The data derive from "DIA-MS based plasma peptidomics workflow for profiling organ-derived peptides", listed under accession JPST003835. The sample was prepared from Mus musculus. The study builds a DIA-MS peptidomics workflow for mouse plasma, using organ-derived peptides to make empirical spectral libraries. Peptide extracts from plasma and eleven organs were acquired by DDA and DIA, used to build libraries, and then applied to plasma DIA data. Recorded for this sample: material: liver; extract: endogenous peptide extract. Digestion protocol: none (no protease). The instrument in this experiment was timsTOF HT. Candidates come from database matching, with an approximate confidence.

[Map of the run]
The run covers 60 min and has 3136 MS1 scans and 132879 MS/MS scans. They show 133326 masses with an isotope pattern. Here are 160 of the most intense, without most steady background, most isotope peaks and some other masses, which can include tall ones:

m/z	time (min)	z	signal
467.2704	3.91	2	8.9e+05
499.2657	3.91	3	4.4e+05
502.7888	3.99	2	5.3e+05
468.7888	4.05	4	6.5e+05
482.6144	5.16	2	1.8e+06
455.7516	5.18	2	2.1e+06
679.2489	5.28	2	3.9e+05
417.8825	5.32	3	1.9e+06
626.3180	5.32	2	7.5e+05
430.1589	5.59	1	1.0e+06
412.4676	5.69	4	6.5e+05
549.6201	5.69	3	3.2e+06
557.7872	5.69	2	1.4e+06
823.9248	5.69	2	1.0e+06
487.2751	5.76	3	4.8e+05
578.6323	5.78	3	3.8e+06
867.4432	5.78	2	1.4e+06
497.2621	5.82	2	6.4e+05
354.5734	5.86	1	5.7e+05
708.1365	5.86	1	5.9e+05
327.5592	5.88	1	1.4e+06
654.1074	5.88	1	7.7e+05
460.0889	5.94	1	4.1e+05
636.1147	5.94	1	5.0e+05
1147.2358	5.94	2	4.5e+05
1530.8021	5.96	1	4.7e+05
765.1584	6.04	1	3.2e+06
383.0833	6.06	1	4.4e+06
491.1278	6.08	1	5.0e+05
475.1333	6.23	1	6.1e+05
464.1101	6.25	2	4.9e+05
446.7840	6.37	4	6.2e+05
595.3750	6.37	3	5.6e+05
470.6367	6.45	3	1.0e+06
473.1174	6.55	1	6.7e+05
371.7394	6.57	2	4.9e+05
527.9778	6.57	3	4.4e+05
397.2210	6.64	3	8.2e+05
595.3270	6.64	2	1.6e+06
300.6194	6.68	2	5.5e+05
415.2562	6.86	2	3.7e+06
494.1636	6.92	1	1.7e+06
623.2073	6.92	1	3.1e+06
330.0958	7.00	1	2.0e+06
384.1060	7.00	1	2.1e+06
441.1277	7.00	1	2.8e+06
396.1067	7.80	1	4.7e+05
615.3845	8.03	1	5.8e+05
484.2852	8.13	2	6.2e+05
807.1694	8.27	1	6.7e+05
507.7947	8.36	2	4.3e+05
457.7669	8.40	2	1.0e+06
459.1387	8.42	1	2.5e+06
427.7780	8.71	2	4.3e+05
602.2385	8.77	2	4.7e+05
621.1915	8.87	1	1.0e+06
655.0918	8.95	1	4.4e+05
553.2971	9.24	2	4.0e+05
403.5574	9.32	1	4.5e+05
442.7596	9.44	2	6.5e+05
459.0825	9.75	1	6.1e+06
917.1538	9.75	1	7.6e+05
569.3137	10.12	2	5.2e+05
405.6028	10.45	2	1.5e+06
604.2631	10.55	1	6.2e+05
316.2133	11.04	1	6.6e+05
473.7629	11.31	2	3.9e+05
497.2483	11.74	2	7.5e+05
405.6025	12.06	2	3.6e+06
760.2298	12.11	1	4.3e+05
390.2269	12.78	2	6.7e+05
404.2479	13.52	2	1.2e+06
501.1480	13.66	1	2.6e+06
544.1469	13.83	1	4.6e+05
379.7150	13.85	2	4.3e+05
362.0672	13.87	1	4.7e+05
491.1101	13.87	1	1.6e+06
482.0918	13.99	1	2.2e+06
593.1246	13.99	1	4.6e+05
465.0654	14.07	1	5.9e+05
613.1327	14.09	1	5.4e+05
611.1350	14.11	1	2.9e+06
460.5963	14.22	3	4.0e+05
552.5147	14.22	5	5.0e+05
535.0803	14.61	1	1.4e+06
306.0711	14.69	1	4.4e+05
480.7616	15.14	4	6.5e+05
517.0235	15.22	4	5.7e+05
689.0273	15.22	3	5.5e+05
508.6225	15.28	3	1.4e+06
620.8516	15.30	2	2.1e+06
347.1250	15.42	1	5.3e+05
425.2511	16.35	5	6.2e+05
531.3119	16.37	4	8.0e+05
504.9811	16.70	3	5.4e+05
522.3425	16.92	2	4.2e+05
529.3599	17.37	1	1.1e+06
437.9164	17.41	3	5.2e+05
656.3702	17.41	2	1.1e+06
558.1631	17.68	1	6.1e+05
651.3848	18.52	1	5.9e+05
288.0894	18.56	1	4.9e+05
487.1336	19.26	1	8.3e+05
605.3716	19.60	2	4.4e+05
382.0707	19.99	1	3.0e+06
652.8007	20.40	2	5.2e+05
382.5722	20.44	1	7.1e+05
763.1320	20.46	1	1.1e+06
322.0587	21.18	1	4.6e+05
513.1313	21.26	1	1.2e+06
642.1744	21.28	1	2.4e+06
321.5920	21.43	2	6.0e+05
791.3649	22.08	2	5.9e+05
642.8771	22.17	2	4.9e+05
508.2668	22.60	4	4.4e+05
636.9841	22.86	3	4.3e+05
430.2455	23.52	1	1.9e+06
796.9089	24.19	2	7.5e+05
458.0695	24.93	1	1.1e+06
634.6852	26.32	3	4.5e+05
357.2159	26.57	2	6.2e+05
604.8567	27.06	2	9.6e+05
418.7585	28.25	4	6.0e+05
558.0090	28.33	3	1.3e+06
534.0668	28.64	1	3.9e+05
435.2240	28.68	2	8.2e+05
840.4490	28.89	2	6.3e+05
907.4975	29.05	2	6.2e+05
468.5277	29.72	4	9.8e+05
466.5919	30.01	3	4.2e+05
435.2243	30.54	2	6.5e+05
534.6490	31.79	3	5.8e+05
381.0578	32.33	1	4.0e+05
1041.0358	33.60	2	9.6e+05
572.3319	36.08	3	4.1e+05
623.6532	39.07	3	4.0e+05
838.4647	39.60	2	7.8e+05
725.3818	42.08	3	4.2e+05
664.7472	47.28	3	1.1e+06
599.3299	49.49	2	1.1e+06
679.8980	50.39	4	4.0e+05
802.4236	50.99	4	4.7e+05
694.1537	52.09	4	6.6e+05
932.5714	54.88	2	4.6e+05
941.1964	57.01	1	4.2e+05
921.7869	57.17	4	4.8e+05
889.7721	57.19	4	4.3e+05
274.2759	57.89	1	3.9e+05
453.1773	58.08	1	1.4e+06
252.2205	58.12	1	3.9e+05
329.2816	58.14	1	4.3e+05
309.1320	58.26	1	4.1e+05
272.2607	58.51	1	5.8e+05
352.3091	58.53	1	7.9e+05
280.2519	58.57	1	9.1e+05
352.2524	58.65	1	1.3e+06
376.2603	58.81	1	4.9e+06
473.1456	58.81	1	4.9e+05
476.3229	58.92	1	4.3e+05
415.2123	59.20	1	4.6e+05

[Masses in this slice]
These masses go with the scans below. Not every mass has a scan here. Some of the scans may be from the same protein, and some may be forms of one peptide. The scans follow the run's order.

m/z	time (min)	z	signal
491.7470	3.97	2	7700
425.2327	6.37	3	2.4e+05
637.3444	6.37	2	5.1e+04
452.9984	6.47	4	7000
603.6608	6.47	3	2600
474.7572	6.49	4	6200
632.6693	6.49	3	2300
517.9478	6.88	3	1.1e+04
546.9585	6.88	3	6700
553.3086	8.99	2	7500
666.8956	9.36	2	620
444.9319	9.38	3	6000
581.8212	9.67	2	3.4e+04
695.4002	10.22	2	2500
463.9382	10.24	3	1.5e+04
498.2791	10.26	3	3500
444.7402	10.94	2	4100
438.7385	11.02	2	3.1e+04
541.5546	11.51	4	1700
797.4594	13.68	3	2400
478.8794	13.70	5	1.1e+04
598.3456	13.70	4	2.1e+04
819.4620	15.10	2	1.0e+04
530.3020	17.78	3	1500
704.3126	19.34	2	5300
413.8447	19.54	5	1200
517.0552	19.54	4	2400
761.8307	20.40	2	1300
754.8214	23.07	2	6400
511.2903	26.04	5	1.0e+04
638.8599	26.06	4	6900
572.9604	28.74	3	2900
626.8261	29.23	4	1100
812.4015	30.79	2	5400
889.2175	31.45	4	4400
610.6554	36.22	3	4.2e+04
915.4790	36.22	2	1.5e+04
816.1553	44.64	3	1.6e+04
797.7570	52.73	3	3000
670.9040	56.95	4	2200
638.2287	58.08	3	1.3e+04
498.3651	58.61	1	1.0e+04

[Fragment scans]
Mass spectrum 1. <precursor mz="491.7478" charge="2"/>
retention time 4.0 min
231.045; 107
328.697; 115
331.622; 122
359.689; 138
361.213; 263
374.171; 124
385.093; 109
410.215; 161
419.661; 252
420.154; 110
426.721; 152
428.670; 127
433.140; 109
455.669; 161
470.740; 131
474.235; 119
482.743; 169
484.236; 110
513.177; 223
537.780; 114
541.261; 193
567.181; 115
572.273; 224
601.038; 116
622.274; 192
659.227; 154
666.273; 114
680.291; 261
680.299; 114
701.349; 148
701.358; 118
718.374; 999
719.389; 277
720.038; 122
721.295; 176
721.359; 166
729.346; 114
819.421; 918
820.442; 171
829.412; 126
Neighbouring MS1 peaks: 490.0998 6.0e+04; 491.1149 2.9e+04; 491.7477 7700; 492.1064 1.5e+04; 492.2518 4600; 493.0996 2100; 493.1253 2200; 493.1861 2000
What each peak is: 361.213: y(3) +VDK | 718.374: y(6) +NKD | 359.689: y(6)^2+ | 819.421: y(7) +T | 410.215: y(7)^2+ | 622.274: b(5) | 721.359: b(6) +V | 701.349: y(6)-NH3 | 482.743: precursor-H2O^2+
Call: YTNKDVDK [95%]
From: Hydroxymethylglutaryl-CoA synthase, mitochondrial (Hmgcs2, P54869)

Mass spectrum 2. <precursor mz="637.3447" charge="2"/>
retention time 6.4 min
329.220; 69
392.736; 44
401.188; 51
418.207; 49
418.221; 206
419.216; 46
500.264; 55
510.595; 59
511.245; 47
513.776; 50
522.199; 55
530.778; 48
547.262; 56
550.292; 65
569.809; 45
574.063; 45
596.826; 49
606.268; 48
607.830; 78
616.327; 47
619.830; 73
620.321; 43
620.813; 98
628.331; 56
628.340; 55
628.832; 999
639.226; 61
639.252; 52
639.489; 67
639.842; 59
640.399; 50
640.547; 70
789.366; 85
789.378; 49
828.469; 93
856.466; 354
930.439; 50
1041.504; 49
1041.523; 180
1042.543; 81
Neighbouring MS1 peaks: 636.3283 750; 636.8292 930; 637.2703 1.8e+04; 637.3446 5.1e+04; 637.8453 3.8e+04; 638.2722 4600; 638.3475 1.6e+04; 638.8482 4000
What each peak is: 418.221: y(3) +WGR | 547.262: y(4) +E | 789.366: y(6) +NQ | 329.220: b(3) +SKL | 856.466: b(7) | 1042.543: b(8) +W | 550.292: b(9)^2+ +G | 401.188: y(3)-NH3 | 1041.523: y(8)-NH3 | 828.469: a(7) | 628.340: precursor-H2O^2+ | 628.832: precursor-NH3^2+
Call: SKLRNQEWGR [99%]
From: Acyl-coenzyme A synthetase ACSM5, mitochondrial (Acsm5, Q8BGA8)

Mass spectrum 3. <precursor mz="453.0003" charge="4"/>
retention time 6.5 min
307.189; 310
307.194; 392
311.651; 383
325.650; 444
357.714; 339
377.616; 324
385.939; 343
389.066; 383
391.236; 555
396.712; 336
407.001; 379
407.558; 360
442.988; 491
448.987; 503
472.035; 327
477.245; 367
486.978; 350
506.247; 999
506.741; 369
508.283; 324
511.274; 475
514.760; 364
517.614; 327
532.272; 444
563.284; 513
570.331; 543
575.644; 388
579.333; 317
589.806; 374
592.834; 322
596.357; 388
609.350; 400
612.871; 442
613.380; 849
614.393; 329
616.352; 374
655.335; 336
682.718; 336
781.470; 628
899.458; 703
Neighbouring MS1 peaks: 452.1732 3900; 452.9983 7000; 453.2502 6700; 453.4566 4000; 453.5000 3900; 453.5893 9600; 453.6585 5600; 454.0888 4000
What each peak is: 613.380: y(5) | 307.194: y(5)^2+ | 781.470: y(7) +PA | 391.236: y(7)^2+ | 899.458: b(7) | 514.760: b(8)^2+ +E | 563.284: b(9)^2+ +P | 596.357: y(5)-NH3 | 511.274: y(9)-H2O^2+ | 506.247: b(8)-NH3^2+
Call: EKRDLQEEPAPVRKN [90%]
From: Leucine-rich PPR motif-containing protein, mitochondrial (Lrpprc, Q6PB66)

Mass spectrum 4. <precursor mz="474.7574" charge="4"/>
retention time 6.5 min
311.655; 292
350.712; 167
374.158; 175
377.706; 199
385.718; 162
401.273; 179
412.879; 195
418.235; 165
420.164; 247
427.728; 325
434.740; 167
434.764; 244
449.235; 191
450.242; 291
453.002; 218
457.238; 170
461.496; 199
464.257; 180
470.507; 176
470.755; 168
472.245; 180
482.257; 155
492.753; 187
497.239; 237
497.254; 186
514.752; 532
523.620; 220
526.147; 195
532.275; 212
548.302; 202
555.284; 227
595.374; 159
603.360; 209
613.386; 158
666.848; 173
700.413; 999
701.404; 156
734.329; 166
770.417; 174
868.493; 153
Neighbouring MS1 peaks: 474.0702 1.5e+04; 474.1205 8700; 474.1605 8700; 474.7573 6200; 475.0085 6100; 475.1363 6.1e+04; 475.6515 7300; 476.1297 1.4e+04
Compared with scan 3, the neutral mass is about 87.03 Da heavier. Recurring here: scan 3's b(8)^2+. Moved by the same mass, divided by the ion's charge: scan 3's y(5) to 700.413 (y(6) here), y(5)^2+ to 350.712 (y(6)^2+ here), y(7) to 868.493 (y(8) here).
What each peak is: 603.360: y(5) | 700.413: y(6) +P | 350.712: y(6)^2+ | 868.493: y(8) +PA | 770.417: b(6) | 385.718: b(6)^2+ | 514.752: b(8)^2+ +EE | 555.284: y(10)-NH3^2+ | 470.507: precursor-NH3^4+ | 595.374: internal PVRKN | 470.755: precursor-NH3^4+ iso1
Call: EKRDLQEEPAPVRKNS [90%]
From: Leucine-rich PPR motif-containing protein, mitochondrial (Lrpprc, Q6PB66)

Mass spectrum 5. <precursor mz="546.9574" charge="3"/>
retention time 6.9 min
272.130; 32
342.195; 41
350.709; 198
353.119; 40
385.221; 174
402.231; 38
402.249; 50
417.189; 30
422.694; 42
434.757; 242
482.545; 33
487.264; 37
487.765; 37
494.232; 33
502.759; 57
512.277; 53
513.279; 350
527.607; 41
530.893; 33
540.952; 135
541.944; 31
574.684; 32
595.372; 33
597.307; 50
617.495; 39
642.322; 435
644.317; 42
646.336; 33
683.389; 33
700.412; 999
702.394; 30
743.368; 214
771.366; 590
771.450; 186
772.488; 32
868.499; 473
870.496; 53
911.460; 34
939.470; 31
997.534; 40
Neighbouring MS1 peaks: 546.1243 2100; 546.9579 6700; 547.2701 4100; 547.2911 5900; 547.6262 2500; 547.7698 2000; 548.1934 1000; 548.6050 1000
Relative to scan 4, the neutral mass is about 257.15 Da lighter. Shared peaks include that scan's y(6), y(6)^2+ and y(8). Shifted by that mass: scan 4's b(6) to 513.279 (b(4) here).
What each peak is: 700.412: y(6) | 350.709: y(6)^2+ | 771.450: y(7) +A | 868.499: y(8) +P | 434.757: y(8)^2+ | 997.534: y(9) +E | 385.221: b(3) +RDL | 513.279: b(4) +Q | 642.322: b(5) +E | 771.366: b(6) +E | 646.336: b(11)^2+ | 487.264: y(4)-NH3 | 683.389: y(6)-NH3 | 342.195: y(6)-NH3^2+ | 743.368: a(6) | 540.952: precursor-H2O^3+ | 595.372: internal PVRKN
Call: RDLQEEPAPVRKNS [99%]
From: Leucine-rich PPR motif-containing protein, mitochondrial (Lrpprc, Q6PB66)

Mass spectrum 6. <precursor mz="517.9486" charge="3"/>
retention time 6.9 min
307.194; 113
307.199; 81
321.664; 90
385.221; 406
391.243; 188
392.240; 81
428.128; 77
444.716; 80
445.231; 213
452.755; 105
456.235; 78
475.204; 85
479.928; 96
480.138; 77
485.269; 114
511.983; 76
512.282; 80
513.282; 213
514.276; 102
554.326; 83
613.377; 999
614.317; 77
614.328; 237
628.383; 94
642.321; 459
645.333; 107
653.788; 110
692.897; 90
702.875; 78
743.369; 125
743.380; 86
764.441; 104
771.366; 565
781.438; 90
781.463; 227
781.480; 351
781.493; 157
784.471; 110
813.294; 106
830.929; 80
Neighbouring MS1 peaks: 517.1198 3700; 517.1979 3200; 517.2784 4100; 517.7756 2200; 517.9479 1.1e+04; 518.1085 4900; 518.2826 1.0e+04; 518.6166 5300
Compared with scan 5, the neutral mass is about 87.03 Da lighter. Recurring here: that scan's b(3), b(4), b(5) and b(6). Moved by the same mass, divided by the ion's charge: scan 5's y(6) to 613.377 (y(5) here), y(6)^2+ to 307.194 (y(5)^2+ here), y(8) to 781.463 (y(7) here), y(8)^2+ to 391.243 (y(7)^2+ here).
What each peak is: 613.377: y(5) | 307.194: y(5)^2+ | 781.463: y(7) +PA | 391.243: y(7)^2+ | 385.221: b(3) +RDL | 513.282: b(4) +Q | 642.321: b(5) +E | 321.664: b(5)^2+ | 771.366: b(6) +E | 764.441: y(7)-NH3 | 614.328: a(5) | 743.369: a(6)
Call: RDLQEEPAPVRKN [90%]
From: Leucine-rich PPR motif-containing protein, mitochondrial (Lrpprc, Q6PB66)

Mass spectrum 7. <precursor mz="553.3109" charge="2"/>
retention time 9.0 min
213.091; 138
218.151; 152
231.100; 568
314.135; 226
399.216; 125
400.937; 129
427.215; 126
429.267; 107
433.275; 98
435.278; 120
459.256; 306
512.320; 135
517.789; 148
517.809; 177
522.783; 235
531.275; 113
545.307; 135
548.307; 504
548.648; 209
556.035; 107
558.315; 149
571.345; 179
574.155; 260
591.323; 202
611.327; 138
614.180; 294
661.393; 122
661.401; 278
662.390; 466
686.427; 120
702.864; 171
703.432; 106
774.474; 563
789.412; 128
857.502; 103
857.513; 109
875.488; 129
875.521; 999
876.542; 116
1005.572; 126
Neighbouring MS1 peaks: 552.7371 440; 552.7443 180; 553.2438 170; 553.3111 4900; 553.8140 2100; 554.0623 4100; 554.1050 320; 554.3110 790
What each peak is: 218.151: y(2) +KA | 433.275: y(4) +KS | 548.307: y(5) +D | 661.393: y(6) +I | 774.474: y(7) +I | 875.521: y(8) +T | 231.100: b(2) +TE | 558.315: b(5) +TII | 531.275: y(5)-NH3 | 857.513: y(8)-H2O | 314.135: b(3)-H2O | 427.215: b(4)-H2O | 459.256: internal DKSK
Call: TETIIDKSKA [99%]
From: Hydroxymethylglutaryl-CoA synthase, mitochondrial (Hmgcs2, P54869)

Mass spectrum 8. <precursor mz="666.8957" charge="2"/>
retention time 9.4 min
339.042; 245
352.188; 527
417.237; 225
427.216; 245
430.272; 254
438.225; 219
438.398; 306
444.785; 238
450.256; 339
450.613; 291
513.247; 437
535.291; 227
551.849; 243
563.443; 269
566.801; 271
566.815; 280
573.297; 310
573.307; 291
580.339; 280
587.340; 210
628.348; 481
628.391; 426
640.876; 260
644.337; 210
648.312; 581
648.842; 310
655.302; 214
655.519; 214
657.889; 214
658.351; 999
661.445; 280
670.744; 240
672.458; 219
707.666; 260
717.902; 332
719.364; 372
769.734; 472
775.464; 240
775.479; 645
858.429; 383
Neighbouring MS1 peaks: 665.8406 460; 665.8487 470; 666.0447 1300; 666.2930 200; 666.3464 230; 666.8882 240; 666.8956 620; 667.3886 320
What each peak is: 775.464: y(7) | 444.785: y(8)^2+ +I | 551.849: y(10)^2+ +TI | 427.216: b(4)-H2O | 535.291: b(10)-H2O^2+ | 657.889: precursor-H2O^2+
Call: TETIIDKSKAVK [90%]
From: Hydroxymethylglutaryl-CoA synthase, mitochondrial (Hmgcs2, P54869)

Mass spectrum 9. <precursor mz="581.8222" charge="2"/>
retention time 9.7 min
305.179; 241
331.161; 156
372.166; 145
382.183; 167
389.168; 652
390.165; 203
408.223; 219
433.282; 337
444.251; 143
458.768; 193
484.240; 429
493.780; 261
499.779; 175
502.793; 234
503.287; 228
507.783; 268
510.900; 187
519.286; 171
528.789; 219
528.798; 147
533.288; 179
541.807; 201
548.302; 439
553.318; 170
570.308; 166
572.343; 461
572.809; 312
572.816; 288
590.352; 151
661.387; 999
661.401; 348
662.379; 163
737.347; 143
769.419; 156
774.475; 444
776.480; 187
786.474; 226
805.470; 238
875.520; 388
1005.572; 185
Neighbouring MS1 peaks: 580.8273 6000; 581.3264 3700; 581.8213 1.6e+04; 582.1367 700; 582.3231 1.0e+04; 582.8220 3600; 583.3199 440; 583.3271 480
Compared with scan 7, the neutral mass is about 57.02 Da heavier. Shared peaks include that scan's y(4), y(5), y(6), y(7) and y(8).
What each peak is: 305.179: y(3) +SKA | 433.282: y(4) +K | 548.302: y(5) +D | 661.387: y(6) +I | 774.475: y(7) +I | 875.520: y(8) +T | 502.793: y(9)^2+ +E | 553.318: y(10)^2+ +T | 389.168: b(4) | 493.780: y(9)-H2O^2+ | 484.240: b(5)-H2O | 528.789: b(10)-NH3^2+ | 572.816: precursor-H2O^2+ | 331.161: internal DKS
Call: GTETIIDKSKA [99%]
From: Hydroxymethylglutaryl-CoA synthase, mitochondrial (Hmgcs2, P54869)

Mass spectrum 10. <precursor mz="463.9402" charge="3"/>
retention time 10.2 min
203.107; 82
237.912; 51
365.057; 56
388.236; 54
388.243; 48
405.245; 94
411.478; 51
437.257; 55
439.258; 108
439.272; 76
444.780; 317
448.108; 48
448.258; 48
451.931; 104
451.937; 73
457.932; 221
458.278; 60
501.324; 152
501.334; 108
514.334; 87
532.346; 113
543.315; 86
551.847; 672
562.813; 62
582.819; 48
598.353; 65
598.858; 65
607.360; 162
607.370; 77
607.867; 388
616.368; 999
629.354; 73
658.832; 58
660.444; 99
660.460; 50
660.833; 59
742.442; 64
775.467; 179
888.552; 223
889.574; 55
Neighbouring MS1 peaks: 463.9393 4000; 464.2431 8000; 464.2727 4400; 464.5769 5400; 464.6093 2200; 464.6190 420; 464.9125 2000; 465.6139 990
Compared with scan 8, the neutral mass is about 57.02 Da heavier. Shared peaks include scan 8's y(7), y(8)^2+ and y(10)^2+.
What each peak is: 532.346: y(5) | 660.444: y(6) +K | 775.467: y(7) +D | 388.236: y(7)^2+ | 888.552: y(8) +I | 444.780: y(8)^2+ | 501.324: y(9)^2+ +I | 551.847: y(10)^2+ +T | 616.368: y(11)^2+ +E | 514.334: y(5)-H2O | 607.360: y(11)-H2O^2+ | 457.932: precursor-H2O^3+
Call: GTETIIDKSKAVK [99%]
From: Hydroxymethylglutaryl-CoA synthase, mitochondrial (Hmgcs2, P54869)

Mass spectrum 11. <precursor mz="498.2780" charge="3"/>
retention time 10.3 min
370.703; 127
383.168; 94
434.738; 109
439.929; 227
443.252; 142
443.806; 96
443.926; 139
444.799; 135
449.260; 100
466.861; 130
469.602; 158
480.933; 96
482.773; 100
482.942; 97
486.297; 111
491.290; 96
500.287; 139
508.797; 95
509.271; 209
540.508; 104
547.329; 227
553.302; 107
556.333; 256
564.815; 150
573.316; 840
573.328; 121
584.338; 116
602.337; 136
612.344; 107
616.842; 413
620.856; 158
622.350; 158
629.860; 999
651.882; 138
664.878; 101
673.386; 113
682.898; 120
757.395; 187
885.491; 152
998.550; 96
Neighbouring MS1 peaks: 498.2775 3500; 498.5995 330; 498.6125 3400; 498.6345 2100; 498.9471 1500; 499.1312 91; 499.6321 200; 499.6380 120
What each peak is: 509.271: y(8)^2+ | 573.316: y(9)^2+ +K | 629.860: y(10)^2+ +I | 616.842: b(10)^2+ | 673.386: b(11)^2+ +L | 620.856: y(10)-H2O^2+ | 664.878: b(11)-NH3^2+
Call: SFIKQQRDTKLE [90%]
From: Glucose-6-phosphate isomerase (Gpi, P06745)

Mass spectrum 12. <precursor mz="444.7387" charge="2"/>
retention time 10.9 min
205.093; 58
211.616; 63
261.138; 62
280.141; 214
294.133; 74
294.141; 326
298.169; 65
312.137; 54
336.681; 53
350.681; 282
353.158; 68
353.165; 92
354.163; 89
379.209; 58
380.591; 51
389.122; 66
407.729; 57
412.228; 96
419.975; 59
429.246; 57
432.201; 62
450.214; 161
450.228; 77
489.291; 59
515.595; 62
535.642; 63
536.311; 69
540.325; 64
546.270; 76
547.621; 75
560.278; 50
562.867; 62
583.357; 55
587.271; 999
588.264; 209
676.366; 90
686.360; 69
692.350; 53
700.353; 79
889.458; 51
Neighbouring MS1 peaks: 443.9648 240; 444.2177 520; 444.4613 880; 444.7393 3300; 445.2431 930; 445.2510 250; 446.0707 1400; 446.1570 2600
What each peak is: 353.158: b(3) +QSH | 450.214: b(4) +P | 587.271: b(5) +H | 294.141: b(5)^2+ | 700.353: b(6) +L | 350.681: b(6)^2+ | 432.201: b(4)-H2O
Call: QSHPHLVA [50%]; HQSPHLLG [10%]

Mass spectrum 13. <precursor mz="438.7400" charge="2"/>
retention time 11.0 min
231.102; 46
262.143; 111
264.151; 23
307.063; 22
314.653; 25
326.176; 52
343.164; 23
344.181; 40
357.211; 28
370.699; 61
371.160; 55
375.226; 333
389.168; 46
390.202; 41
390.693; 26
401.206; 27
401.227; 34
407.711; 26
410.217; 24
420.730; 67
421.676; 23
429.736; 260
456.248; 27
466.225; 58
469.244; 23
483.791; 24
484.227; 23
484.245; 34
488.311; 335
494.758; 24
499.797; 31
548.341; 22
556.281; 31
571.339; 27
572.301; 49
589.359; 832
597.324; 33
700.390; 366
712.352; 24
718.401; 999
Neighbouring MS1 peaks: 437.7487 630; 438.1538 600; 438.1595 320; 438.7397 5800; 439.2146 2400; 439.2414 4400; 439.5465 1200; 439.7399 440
Relative to scan 9, this peptide measures about 286.16 Da lighter. Shared peaks include that scan's b(4). Moved by the same mass: scan 9's y(5) to 262.143 (y(2) here), y(6) to 375.226 (y(3) here), y(7) to 488.311 (y(4) here), y(8) to 589.359 (y(5) here).
What each peak is: 262.143: y(2) +DK | 375.226: y(3) +I | 488.311: y(4) +I | 589.359: y(5) +T | 718.401: y(6) +E | 389.168: b(4) | 700.390: y(6)-H2O | 401.227: y(7)-H2O^2+ | 371.160: b(4)-H2O | 484.245: b(5)-H2O | 597.324: b(6)-H2O | 712.352: b(7)-H2O | 429.736: precursor-H2O^2+ | 344.181: internal ETI
Call: GTETIIDK [99%]
From: Hydroxymethylglutaryl-CoA synthase, mitochondrial (Hmgcs2, P54869) (or a close relative)

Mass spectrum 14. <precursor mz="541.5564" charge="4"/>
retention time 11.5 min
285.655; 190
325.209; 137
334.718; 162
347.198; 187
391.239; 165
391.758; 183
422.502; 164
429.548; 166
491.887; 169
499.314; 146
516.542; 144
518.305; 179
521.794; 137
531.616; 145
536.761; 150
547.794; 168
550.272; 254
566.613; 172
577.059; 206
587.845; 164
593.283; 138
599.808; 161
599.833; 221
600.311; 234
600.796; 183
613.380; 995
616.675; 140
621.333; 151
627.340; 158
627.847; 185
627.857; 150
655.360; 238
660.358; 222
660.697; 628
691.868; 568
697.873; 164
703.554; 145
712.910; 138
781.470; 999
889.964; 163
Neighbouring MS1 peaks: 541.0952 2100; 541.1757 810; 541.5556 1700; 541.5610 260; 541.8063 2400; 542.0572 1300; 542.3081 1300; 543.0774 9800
Against scan 3, the neutral mass is about 354.22 Da heavier. Recurring here: scan 3's y(5), y(7) and y(7)^2+. Shifted by that mass, divided by the ion's charge: scan 3's b(8)^2+ to 691.868 (b(12)^2+ here).
What each peak is: 613.380: y(5) | 781.470: y(7) +PA | 391.239: y(7)^2+ | 660.358: y(17)^3+ | 627.340: b(11)^2+ | 691.868: b(12)^2+ +E | 627.847: b(11)^2+ iso1
Call: AIVAEKRDLQEEPAPVRKN [60%]
From: Leucine-rich PPR motif-containing protein, mitochondrial (Lrpprc, Q6PB66), if the peptide is right

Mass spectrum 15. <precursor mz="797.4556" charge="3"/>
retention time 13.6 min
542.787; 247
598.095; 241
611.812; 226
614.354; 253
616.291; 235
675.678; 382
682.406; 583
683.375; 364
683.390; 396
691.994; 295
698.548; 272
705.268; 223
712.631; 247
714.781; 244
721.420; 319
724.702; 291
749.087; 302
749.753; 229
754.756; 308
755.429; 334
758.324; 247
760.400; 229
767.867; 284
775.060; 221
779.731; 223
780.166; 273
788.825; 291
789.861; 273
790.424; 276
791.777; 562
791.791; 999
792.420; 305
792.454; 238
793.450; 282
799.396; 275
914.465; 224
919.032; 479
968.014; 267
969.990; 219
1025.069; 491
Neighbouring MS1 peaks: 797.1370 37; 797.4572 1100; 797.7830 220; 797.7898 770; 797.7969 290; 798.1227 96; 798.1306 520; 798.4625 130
What each peak is: 682.406: y(5) | 683.375: y(17)^3+ | 754.756: y(19)^3+ +TL | 919.032: b(16)^2+ | 791.777: precursor-NH3^3+
Call: KTLPQKIQELKASQDKHREL [60%]
From: Acylcarnitine hydrolase (Ces2c, Q91WG0), if the peptide is right

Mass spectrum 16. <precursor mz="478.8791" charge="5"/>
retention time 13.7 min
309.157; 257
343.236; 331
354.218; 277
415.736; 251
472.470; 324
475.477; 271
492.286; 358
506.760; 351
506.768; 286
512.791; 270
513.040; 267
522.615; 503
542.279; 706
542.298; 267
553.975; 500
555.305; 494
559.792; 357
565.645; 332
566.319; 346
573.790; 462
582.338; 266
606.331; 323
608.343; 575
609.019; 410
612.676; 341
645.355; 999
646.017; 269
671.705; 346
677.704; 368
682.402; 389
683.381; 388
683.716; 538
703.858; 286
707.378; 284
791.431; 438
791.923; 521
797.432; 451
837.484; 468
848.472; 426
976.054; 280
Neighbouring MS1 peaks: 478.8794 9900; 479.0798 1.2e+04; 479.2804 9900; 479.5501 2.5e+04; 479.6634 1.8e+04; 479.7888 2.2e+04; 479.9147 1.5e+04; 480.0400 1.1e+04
What each peak is: 682.402: y(5) | 797.432: y(6) +D | 506.760: y(8)^2+ +SQ | 542.279: y(9)^2+ +A | 606.331: y(10)^2+ +K | 791.431: y(13)^2+ +QEL | 565.645: y(14)^3+ +I | 608.343: y(15)^3+ +K | 976.054: y(16)^2+ +Q | 683.381: y(17)^3+ +P | 343.236: b(3) +KTL | 475.477: precursor-NH3^5+ | 683.716: y(17)^3+ iso1
Call: KTLPQKIQELKASQDKHREL [99%]
From: Acylcarnitine hydrolase (Ces2c, Q91WG0)

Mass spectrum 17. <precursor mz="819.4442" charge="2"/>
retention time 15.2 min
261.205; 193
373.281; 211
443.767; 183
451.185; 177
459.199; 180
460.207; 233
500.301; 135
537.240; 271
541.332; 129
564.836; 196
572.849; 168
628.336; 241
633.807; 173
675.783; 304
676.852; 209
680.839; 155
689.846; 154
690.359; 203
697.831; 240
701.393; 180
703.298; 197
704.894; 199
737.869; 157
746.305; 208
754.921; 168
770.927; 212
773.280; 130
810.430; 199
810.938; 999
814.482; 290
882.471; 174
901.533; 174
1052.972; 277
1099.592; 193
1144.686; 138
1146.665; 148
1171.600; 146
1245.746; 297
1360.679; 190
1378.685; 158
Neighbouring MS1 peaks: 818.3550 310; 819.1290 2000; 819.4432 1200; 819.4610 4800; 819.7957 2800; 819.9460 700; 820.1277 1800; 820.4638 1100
What each peak is: 373.281: y(3) +LLK | 901.533: y(8) | 754.921: y(13)^2+ | 1378.685: b(12) | 689.846: b(12)^2+ | 1360.679: b(12)-H2O | 680.839: b(12)-H2O^2+ | 737.869: b(13)-NH3^2+ | 810.430: precursor-H2O^2+
Call: ETYTNKDVDKALLK [90%]
From: Hydroxymethylglutaryl-CoA synthase, mitochondrial (Hmgcs2, P54869)

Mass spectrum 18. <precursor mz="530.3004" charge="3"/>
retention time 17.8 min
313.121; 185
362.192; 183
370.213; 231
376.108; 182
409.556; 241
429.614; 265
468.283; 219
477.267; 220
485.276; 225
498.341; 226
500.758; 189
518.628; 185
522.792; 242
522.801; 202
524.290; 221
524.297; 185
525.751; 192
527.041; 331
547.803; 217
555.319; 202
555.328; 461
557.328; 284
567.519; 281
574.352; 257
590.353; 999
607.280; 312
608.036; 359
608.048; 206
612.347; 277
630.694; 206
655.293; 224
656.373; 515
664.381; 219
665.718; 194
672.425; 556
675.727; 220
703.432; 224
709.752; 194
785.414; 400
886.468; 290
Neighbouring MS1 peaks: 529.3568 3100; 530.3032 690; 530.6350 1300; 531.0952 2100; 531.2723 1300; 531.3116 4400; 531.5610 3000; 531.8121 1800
What each peak is: 477.267: y(4) | 590.353: y(5) +I | 703.432: y(6) +I | 555.328: b(5) | 656.373: b(6) +T | 785.414: b(7) +E | 886.468: b(8) +T | 547.803: b(10)-H2O^2+ | 524.297: precursor-H2O^3+
Call: RLEVGTETIIDKSK [90%]
From: Hydroxymethylglutaryl-CoA synthase, mitochondrial (Hmgcs2, P54869) (or a close relative)

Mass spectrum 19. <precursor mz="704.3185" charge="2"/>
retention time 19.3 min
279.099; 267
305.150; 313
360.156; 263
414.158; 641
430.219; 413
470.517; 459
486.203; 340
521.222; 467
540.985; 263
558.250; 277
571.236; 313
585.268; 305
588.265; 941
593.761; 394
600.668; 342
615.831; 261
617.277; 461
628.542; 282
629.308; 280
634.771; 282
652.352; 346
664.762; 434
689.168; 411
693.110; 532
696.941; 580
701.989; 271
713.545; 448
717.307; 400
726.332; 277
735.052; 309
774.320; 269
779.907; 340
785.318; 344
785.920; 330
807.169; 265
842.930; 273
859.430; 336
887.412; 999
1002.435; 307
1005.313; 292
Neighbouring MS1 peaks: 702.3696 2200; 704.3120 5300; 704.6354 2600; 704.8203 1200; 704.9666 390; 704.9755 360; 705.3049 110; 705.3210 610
What each peak is: 305.150: y(3) +TNA | 521.222: y(5) +DT | 360.156: b(4) | 588.265: b(6) +DI | 717.307: b(7) +E | 774.320: b(8) +G | 887.412: b(9) +I | 1002.435: b(10) +D | 617.277: y(6)-NH3 | 571.236: b(6)-NH3
Call: SGNTDIEGIDTTNA [99%]
From: Hydroxymethylglutaryl-CoA synthase, mitochondrial (Hmgcs2, P54869) (or a close relative)

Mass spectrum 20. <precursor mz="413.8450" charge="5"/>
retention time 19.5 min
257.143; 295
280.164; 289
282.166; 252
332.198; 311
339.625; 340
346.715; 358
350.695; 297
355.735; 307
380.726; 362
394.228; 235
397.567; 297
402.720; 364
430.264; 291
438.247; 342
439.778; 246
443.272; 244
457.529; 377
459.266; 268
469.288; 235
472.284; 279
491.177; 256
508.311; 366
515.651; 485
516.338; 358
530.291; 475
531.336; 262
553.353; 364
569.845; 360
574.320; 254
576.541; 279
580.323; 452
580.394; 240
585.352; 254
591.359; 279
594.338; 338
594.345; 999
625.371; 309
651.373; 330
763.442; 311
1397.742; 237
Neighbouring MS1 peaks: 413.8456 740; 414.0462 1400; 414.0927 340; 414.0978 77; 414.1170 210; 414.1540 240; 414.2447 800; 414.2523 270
What each peak is: 443.272: b(4) | 580.323: b(5) +H | 530.291: b(10)^2+ | 594.345: b(11)^2+ +K | 574.320: y(10)-NH3^2+ | 763.442: b(14)-NH3^2+
Call: SRAKHHAISAKLNKPFLF [60%]
From: Calnexin (Canx, P35564), if the peptide is right

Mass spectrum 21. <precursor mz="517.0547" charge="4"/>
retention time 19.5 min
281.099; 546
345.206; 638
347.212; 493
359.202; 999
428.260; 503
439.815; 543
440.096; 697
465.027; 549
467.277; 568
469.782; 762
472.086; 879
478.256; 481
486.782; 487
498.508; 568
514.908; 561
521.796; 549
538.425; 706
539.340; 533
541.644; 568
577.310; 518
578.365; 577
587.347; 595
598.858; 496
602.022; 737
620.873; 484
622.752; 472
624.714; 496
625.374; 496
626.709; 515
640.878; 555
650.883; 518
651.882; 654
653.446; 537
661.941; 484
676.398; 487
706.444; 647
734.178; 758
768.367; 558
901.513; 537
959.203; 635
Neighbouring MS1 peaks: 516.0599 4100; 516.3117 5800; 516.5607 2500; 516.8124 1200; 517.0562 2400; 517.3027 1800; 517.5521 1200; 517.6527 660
What each peak is: 541.644: y(14)^3+ | 359.202: b(6)^2+ | 901.513: b(8) +AI | 650.883: b(12)^2+
Call: SRAKHHAISAKLNKPFLF [60%]; GRVSTRLRPLAPWLLGTAT [5%]
From: Calnexin (Canx, P35564), if the peptide is right

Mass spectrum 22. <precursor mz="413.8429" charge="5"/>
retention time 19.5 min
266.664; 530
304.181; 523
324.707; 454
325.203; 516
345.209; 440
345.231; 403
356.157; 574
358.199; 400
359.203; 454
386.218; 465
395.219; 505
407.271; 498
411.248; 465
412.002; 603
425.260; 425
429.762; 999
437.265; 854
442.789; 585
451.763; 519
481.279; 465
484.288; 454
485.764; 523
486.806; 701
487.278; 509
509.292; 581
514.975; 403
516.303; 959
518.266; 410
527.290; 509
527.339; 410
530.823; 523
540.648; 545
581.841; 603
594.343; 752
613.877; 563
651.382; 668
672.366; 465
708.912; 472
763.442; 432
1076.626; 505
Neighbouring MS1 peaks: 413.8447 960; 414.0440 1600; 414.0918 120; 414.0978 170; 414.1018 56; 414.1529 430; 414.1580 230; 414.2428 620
What each peak is: 651.382: y(5) | 359.203: b(6)^2+ | 594.343: b(11)^2+ | 514.975: b(14)^3+ +LNK | 530.823: y(9)-NH3^2+ | 425.260: b(4)-H2O | 485.764: b(9)-H2O^2+ | 763.442: b(14)-NH3^2+
Call: SRAKHHAISAKLNKPFLF [60%]
From: Calnexin (Canx, P35564), if the peptide is right

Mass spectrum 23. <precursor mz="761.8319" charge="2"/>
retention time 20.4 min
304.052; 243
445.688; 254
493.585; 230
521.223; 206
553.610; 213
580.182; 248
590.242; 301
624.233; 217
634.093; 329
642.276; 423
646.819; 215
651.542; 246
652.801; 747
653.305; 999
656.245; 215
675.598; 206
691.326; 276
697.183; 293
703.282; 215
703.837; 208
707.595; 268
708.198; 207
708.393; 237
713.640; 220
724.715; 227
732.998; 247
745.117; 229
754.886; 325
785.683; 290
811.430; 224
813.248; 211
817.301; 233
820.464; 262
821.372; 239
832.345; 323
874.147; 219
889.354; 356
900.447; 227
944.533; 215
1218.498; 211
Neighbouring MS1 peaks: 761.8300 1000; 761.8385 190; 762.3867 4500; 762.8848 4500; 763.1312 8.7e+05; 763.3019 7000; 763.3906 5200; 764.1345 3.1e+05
Relative to scan 19, the neutral mass is about 115.03 Da heavier. Shared peaks include that scan's y(5). Moved by the same mass: that scan's b(6) to 703.282 (b(7) here), b(7) to 832.345 (b(8) here), b(8) to 889.354 (b(9) here).
What each peak is: 521.223: y(5) | 691.326: y(7) +GI | 703.282: b(7) | 832.345: b(8) +E | 889.354: b(9) +G | 1218.498: b(12) +IDT
Call: DSGNTDIEGIDTTNA [90%]
From: Hydroxymethylglutaryl-CoA synthase, mitochondrial (Hmgcs2, P54869)

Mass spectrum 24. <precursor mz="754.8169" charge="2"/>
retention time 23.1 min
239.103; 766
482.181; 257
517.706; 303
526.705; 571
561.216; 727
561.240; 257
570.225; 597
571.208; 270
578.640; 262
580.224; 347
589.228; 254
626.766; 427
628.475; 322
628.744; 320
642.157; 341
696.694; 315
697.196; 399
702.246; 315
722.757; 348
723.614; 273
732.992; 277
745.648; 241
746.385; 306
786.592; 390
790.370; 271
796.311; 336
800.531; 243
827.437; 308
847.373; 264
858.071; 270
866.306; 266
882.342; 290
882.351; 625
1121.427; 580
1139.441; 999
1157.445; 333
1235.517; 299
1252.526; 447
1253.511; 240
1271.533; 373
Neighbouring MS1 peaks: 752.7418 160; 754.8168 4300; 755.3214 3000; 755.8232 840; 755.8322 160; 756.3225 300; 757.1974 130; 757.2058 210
What each peak is: 239.103: y(2) +YG | 790.370: y(7) | 882.342: b(8) | 1157.445: b(11) +TSS | 570.225: b(6)-H2O | 571.208: b(6)-NH3 | 702.246: b(7)-NH3 | 1139.441: b(11)-H2O | 1252.526: b(12)-H2O | 1253.511: b(12)-NH3
Call: STNNGNMYTSSLYG [90%]
From: Hydroxymethylglutaryl-CoA synthase, mitochondrial (Hmgcs2, P54869)

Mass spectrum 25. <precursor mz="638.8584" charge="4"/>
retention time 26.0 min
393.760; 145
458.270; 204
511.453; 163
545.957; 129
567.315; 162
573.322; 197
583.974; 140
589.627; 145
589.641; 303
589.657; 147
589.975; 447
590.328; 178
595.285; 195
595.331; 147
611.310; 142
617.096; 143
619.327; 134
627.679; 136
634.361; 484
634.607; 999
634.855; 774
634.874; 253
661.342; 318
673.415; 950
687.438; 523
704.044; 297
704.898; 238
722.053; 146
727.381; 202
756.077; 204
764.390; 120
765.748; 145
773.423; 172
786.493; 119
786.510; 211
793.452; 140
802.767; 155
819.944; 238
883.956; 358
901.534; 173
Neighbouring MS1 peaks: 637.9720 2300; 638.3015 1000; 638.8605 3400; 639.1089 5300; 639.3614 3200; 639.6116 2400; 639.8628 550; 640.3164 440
What each peak is: 687.438: y(6) | 786.510: y(7) +V | 901.534: y(8) +D | 673.415: b(6) | 786.493: b(7) +L | 393.760: b(7)^2+ | 458.270: b(8)^2+ +E | 573.322: b(10)^2+ +ET | 883.956: b(15)^2+ | 589.641: b(15)^3+ | 727.381: b(19)^3+ | 802.767: b(21)^3+ +LL | 634.361: precursor-H2O^4+ | 634.607: precursor-NH3^4+ | 589.975: b(15)^3+ iso1 | 634.855: precursor-NH3^4+ iso1
Call: AFRGLKLEETYTNKDVDKALLK [90%]
From: Hydroxymethylglutaryl-CoA synthase, mitochondrial (Hmgcs2, P54869)

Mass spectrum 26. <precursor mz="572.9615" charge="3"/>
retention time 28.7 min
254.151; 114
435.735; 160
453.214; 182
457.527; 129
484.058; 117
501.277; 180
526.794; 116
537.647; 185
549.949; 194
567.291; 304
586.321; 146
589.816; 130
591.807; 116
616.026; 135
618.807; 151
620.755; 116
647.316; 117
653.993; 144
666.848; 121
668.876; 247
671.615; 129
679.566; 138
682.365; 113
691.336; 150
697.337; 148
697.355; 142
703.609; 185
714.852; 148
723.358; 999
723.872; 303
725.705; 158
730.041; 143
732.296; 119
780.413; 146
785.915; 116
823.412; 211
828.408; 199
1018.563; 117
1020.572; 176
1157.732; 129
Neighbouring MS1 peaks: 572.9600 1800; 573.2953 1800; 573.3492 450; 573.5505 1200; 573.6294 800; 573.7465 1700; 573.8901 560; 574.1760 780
What each peak is: 682.365: y(6) | 526.794: y(9)^2+ +NQK | 723.358: y(12)^2+ +DMF | 823.412: y(14)^2+ +SL | 591.807: y(10)-NH3^2+ | 714.852: y(12)-NH3^2+ | 254.151: b(3)-H2O | 567.291: precursor-NH3^3+
Call: ASLDMFNQKTKASLY [90%]
From: Hydroxymethylglutaryl-CoA synthase, mitochondrial (Hmgcs2, P54869)

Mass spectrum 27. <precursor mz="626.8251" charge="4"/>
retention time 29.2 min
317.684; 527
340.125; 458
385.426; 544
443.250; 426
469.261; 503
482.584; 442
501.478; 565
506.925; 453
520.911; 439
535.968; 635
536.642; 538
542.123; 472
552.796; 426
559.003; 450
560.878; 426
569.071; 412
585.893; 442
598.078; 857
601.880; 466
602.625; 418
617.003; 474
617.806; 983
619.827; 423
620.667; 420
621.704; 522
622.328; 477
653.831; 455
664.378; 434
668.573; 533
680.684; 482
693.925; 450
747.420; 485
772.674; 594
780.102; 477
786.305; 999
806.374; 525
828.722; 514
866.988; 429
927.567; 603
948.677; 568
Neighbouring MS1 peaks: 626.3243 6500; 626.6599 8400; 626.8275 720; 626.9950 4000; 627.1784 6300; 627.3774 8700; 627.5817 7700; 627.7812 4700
What each peak is: 469.261: y(11)^3+ | 535.968: y(13)^3+ +IS | 664.378: y(17)^3+ | 340.125: b(3) +SHD | 786.305: b(8) | 622.328: precursor-H2O^4+
Call: SHDSSTNGLISFIKQQRDTKLE [60%]
From: Glucose-6-phosphate isomerase (Gpi, P06745), if the peptide is right

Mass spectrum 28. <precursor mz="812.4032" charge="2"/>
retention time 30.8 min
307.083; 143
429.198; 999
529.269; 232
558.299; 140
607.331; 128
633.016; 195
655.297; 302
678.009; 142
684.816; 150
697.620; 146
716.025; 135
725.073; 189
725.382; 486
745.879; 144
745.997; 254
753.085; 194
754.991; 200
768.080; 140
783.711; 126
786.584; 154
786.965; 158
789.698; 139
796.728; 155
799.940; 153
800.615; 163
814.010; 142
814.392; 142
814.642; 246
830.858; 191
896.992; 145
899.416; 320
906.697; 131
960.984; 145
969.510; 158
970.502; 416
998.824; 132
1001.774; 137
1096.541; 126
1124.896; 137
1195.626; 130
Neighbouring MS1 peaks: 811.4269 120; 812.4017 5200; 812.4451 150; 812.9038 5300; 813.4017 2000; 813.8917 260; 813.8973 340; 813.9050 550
What each peak is: 429.198: y(4) | 655.297: y(6) +PE | 899.416: y(8) +PF | 529.269: b(5) | 725.382: b(7) +PV | 969.510: b(9) +PF
Call: KDVGEPVPFPEPPES [90%]
From: Leucine-rich PPR motif-containing protein, mitochondrial (Lrpprc, Q6PB66)

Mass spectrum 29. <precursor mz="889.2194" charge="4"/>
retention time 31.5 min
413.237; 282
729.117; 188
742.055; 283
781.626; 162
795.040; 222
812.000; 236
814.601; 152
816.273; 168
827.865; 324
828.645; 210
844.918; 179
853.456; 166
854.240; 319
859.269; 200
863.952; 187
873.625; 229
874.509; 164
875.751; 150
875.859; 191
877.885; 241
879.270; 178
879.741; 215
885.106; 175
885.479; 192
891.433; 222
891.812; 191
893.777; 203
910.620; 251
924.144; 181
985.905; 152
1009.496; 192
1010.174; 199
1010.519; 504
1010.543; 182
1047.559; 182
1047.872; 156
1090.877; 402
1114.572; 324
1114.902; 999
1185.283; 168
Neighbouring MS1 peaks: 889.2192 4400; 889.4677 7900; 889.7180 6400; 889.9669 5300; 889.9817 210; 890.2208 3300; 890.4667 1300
What each peak is: no ion series assigned
Call: unidentified

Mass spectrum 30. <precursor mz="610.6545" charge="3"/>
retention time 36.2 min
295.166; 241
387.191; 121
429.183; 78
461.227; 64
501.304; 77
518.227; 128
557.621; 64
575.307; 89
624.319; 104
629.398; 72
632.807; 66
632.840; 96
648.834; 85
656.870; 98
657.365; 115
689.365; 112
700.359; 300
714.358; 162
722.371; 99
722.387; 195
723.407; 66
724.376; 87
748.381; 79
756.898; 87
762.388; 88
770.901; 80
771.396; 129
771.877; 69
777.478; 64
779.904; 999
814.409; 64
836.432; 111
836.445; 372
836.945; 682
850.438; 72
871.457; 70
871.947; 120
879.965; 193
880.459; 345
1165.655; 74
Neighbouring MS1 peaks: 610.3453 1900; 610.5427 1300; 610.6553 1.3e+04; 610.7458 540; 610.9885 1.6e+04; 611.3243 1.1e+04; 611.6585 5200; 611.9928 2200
What each peak is: 295.166: y(2) +YL | 1165.655: y(10) | 656.870: y(11)^2+ +F | 722.387: y(12)^2+ +M | 779.904: y(13)^2+ +D | 836.445: y(14)^2+ +L | 879.965: y(15)^2+ +S | 387.191: b(4) | 518.227: b(5) +M | 770.901: y(13)-H2O^2+ | 771.396: y(13)-NH3^2+ | 871.457: y(15)-NH3^2+ | 624.319: b(11)-NH3^2+ | 836.945: y(14)^2+ iso1
Call: ASLDMFNQKTKASLYL [90%]
From: Hydroxymethylglutaryl-CoA synthase, mitochondrial (Hmgcs2, P54869)

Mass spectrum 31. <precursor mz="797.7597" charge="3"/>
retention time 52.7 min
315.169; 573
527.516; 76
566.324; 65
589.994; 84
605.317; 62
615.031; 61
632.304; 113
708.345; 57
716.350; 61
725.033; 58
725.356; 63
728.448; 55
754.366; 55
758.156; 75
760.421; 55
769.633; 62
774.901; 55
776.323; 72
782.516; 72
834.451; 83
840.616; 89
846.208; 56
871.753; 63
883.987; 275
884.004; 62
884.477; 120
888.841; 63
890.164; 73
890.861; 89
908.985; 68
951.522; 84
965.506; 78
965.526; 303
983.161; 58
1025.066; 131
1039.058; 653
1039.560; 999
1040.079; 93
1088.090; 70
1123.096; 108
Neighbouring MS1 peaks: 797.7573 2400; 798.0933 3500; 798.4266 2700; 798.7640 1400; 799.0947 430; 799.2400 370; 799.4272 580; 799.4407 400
What each peak is: 315.169: y(3) +PAQ | 632.304: b(5) | 834.451: b(15)^2+ | 883.987: b(16)^2+ +V | 965.526: b(17)^2+ +Y | 1039.058: b(18)^2+ +F | 1123.096: b(20)^2+ +PA | 1039.560: b(18)^2+ iso1
Call: KTDTWPKDVGILALEVYFPAQ [90%]
From: Hydroxymethylglutaryl-CoA synthase, mitochondrial (Hmgcs2, P54869)

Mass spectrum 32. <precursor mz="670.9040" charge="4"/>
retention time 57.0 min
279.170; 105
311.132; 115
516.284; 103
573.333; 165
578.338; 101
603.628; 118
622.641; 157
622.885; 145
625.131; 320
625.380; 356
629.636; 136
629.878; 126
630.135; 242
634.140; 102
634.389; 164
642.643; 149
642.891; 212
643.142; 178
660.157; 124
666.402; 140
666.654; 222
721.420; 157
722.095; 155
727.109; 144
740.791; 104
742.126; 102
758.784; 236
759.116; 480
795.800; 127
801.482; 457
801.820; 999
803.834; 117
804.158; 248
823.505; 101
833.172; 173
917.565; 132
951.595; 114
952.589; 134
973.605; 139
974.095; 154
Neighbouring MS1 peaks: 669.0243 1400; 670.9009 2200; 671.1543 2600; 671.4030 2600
What each peak is: 279.170: y(2) +LF | 742.126: y(19)^3+ | 803.834: y(21)^3+ +GK | 642.643: y(23)^4+ +AS | 516.284: b(10)^2+ | 758.784: b(21)^3+ | 801.482: b(22)^3+ +K | 311.132: b(4)-H2O | 666.402: precursor-H2O^4+ | 666.654: precursor-NH3^4+ | 642.891: y(23)^4+ iso1 | 643.142: y(23)^4+ iso2 | 759.116: b(21)^3+ iso1 | 801.820: b(22)^3+ iso1
Call: [Acetyl]-AASGKLGTFRLPPLPTIREIIKLF [45%]
From: Dimethyladenosine transferase 1, mitochondrial (Tfb1m, Q8JZM0), if the peptide is right

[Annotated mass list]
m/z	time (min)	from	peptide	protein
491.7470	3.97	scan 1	YTNKDVDK	Hmgcs2
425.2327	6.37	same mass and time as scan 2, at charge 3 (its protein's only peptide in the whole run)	SKLRNQEWGR	Acsm5 (rests on one peptide)
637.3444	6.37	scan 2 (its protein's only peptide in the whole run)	SKLRNQEWGR	Acsm5 (rests on one peptide)
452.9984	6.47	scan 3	EKRDLQEEPAPVRKN	Lrpprc
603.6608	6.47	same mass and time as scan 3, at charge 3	EKRDLQEEPAPVRKN	Lrpprc
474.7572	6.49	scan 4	EKRDLQEEPAPVRKNS	Lrpprc
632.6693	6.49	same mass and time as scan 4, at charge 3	EKRDLQEEPAPVRKNS	Lrpprc
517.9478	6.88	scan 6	RDLQEEPAPVRKN	Lrpprc
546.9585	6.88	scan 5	RDLQEEPAPVRKNS	Lrpprc
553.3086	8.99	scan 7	TETIIDKSKA	Hmgcs2
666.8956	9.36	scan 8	TETIIDKSKAVK	Hmgcs2
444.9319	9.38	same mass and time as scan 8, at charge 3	TETIIDKSKAVK	Hmgcs2
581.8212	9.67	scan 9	GTETIIDKSKA	Hmgcs2
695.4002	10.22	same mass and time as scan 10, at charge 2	GTETIIDKSKAVK	Hmgcs2
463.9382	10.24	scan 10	GTETIIDKSKAVK	Hmgcs2
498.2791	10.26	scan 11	SFIKQQRDTKLE	Gpi
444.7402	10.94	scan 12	QSHPHLVA (only a guess)	-
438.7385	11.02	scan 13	GTETIIDK	Hmgcs2 (or a close relative)
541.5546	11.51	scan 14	AIVAEKRDLQEEPAPVRKN (uncertain)	Lrpprc, if the peptide is right
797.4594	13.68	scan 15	KTLPQKIQELKASQDKHREL (uncertain)	Ces2c, if the peptide is right
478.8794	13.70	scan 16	KTLPQKIQELKASQDKHREL	Ces2c
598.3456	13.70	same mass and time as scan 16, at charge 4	KTLPQKIQELKASQDKHREL	Ces2c
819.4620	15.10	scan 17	ETYTNKDVDKALLK	Hmgcs2
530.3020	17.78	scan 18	RLEVGTETIIDKSK	Hmgcs2 (or a close relative)
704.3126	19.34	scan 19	SGNTDIEGIDTTNA	Hmgcs2 (or a close relative)
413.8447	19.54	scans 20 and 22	SRAKHHAISAKLNKPFLF (uncertain)	Canx, if the peptide is right
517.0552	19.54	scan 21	SRAKHHAISAKLNKPFLF (uncertain)	Canx, if the peptide is right
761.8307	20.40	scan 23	DSGNTDIEGIDTTNA	Hmgcs2
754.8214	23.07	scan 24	STNNGNMYTSSLYG	Hmgcs2
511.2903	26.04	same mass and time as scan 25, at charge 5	AFRGLKLEETYTNKDVDKALLK	Hmgcs2
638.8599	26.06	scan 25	AFRGLKLEETYTNKDVDKALLK	Hmgcs2
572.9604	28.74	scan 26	ASLDMFNQKTKASLY	Hmgcs2
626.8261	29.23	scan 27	SHDSSTNGLISFIKQQRDTKLE (uncertain)	Gpi, if the peptide is right
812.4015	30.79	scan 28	KDVGEPVPFPEPPES	Lrpprc
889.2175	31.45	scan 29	not assigned	-
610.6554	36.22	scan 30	ASLDMFNQKTKASLYL	Hmgcs2
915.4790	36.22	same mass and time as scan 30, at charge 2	ASLDMFNQKTKASLYL	Hmgcs2
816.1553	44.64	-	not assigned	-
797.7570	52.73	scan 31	KTDTWPKDVGILALEVYFPAQ	Hmgcs2
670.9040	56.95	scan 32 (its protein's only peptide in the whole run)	[Acetyl]-AASGKLGTFRLPPLPTIREIIKLF (only a guess)	Tfb1m, if the peptide is right (rests on one peptide)
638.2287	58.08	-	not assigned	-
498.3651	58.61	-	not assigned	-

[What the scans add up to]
- Scans 1, 7, 8, 9, 10, 13, 17, 18, 19, 23, 24, 25, 26, 30 and 31: 15 peptides of Hydroxymethylglutaryl-CoA synthase, mitochondrial (Hmgcs2, P54869). These scans cover residues 46-66, 126-142, 151-165 and 337-388 of its 508 residues. 3 of the peptides could also come from a close relative.
- Scans 3, 4, 5, 6 and 28: 5 peptides of Leucine-rich PPR motif-containing protein, mitochondrial (Lrpprc, Q6PB66). These scans cover residues 64-79 and 1362-1376 of its 1392 residues. Scan 14 may belong here too.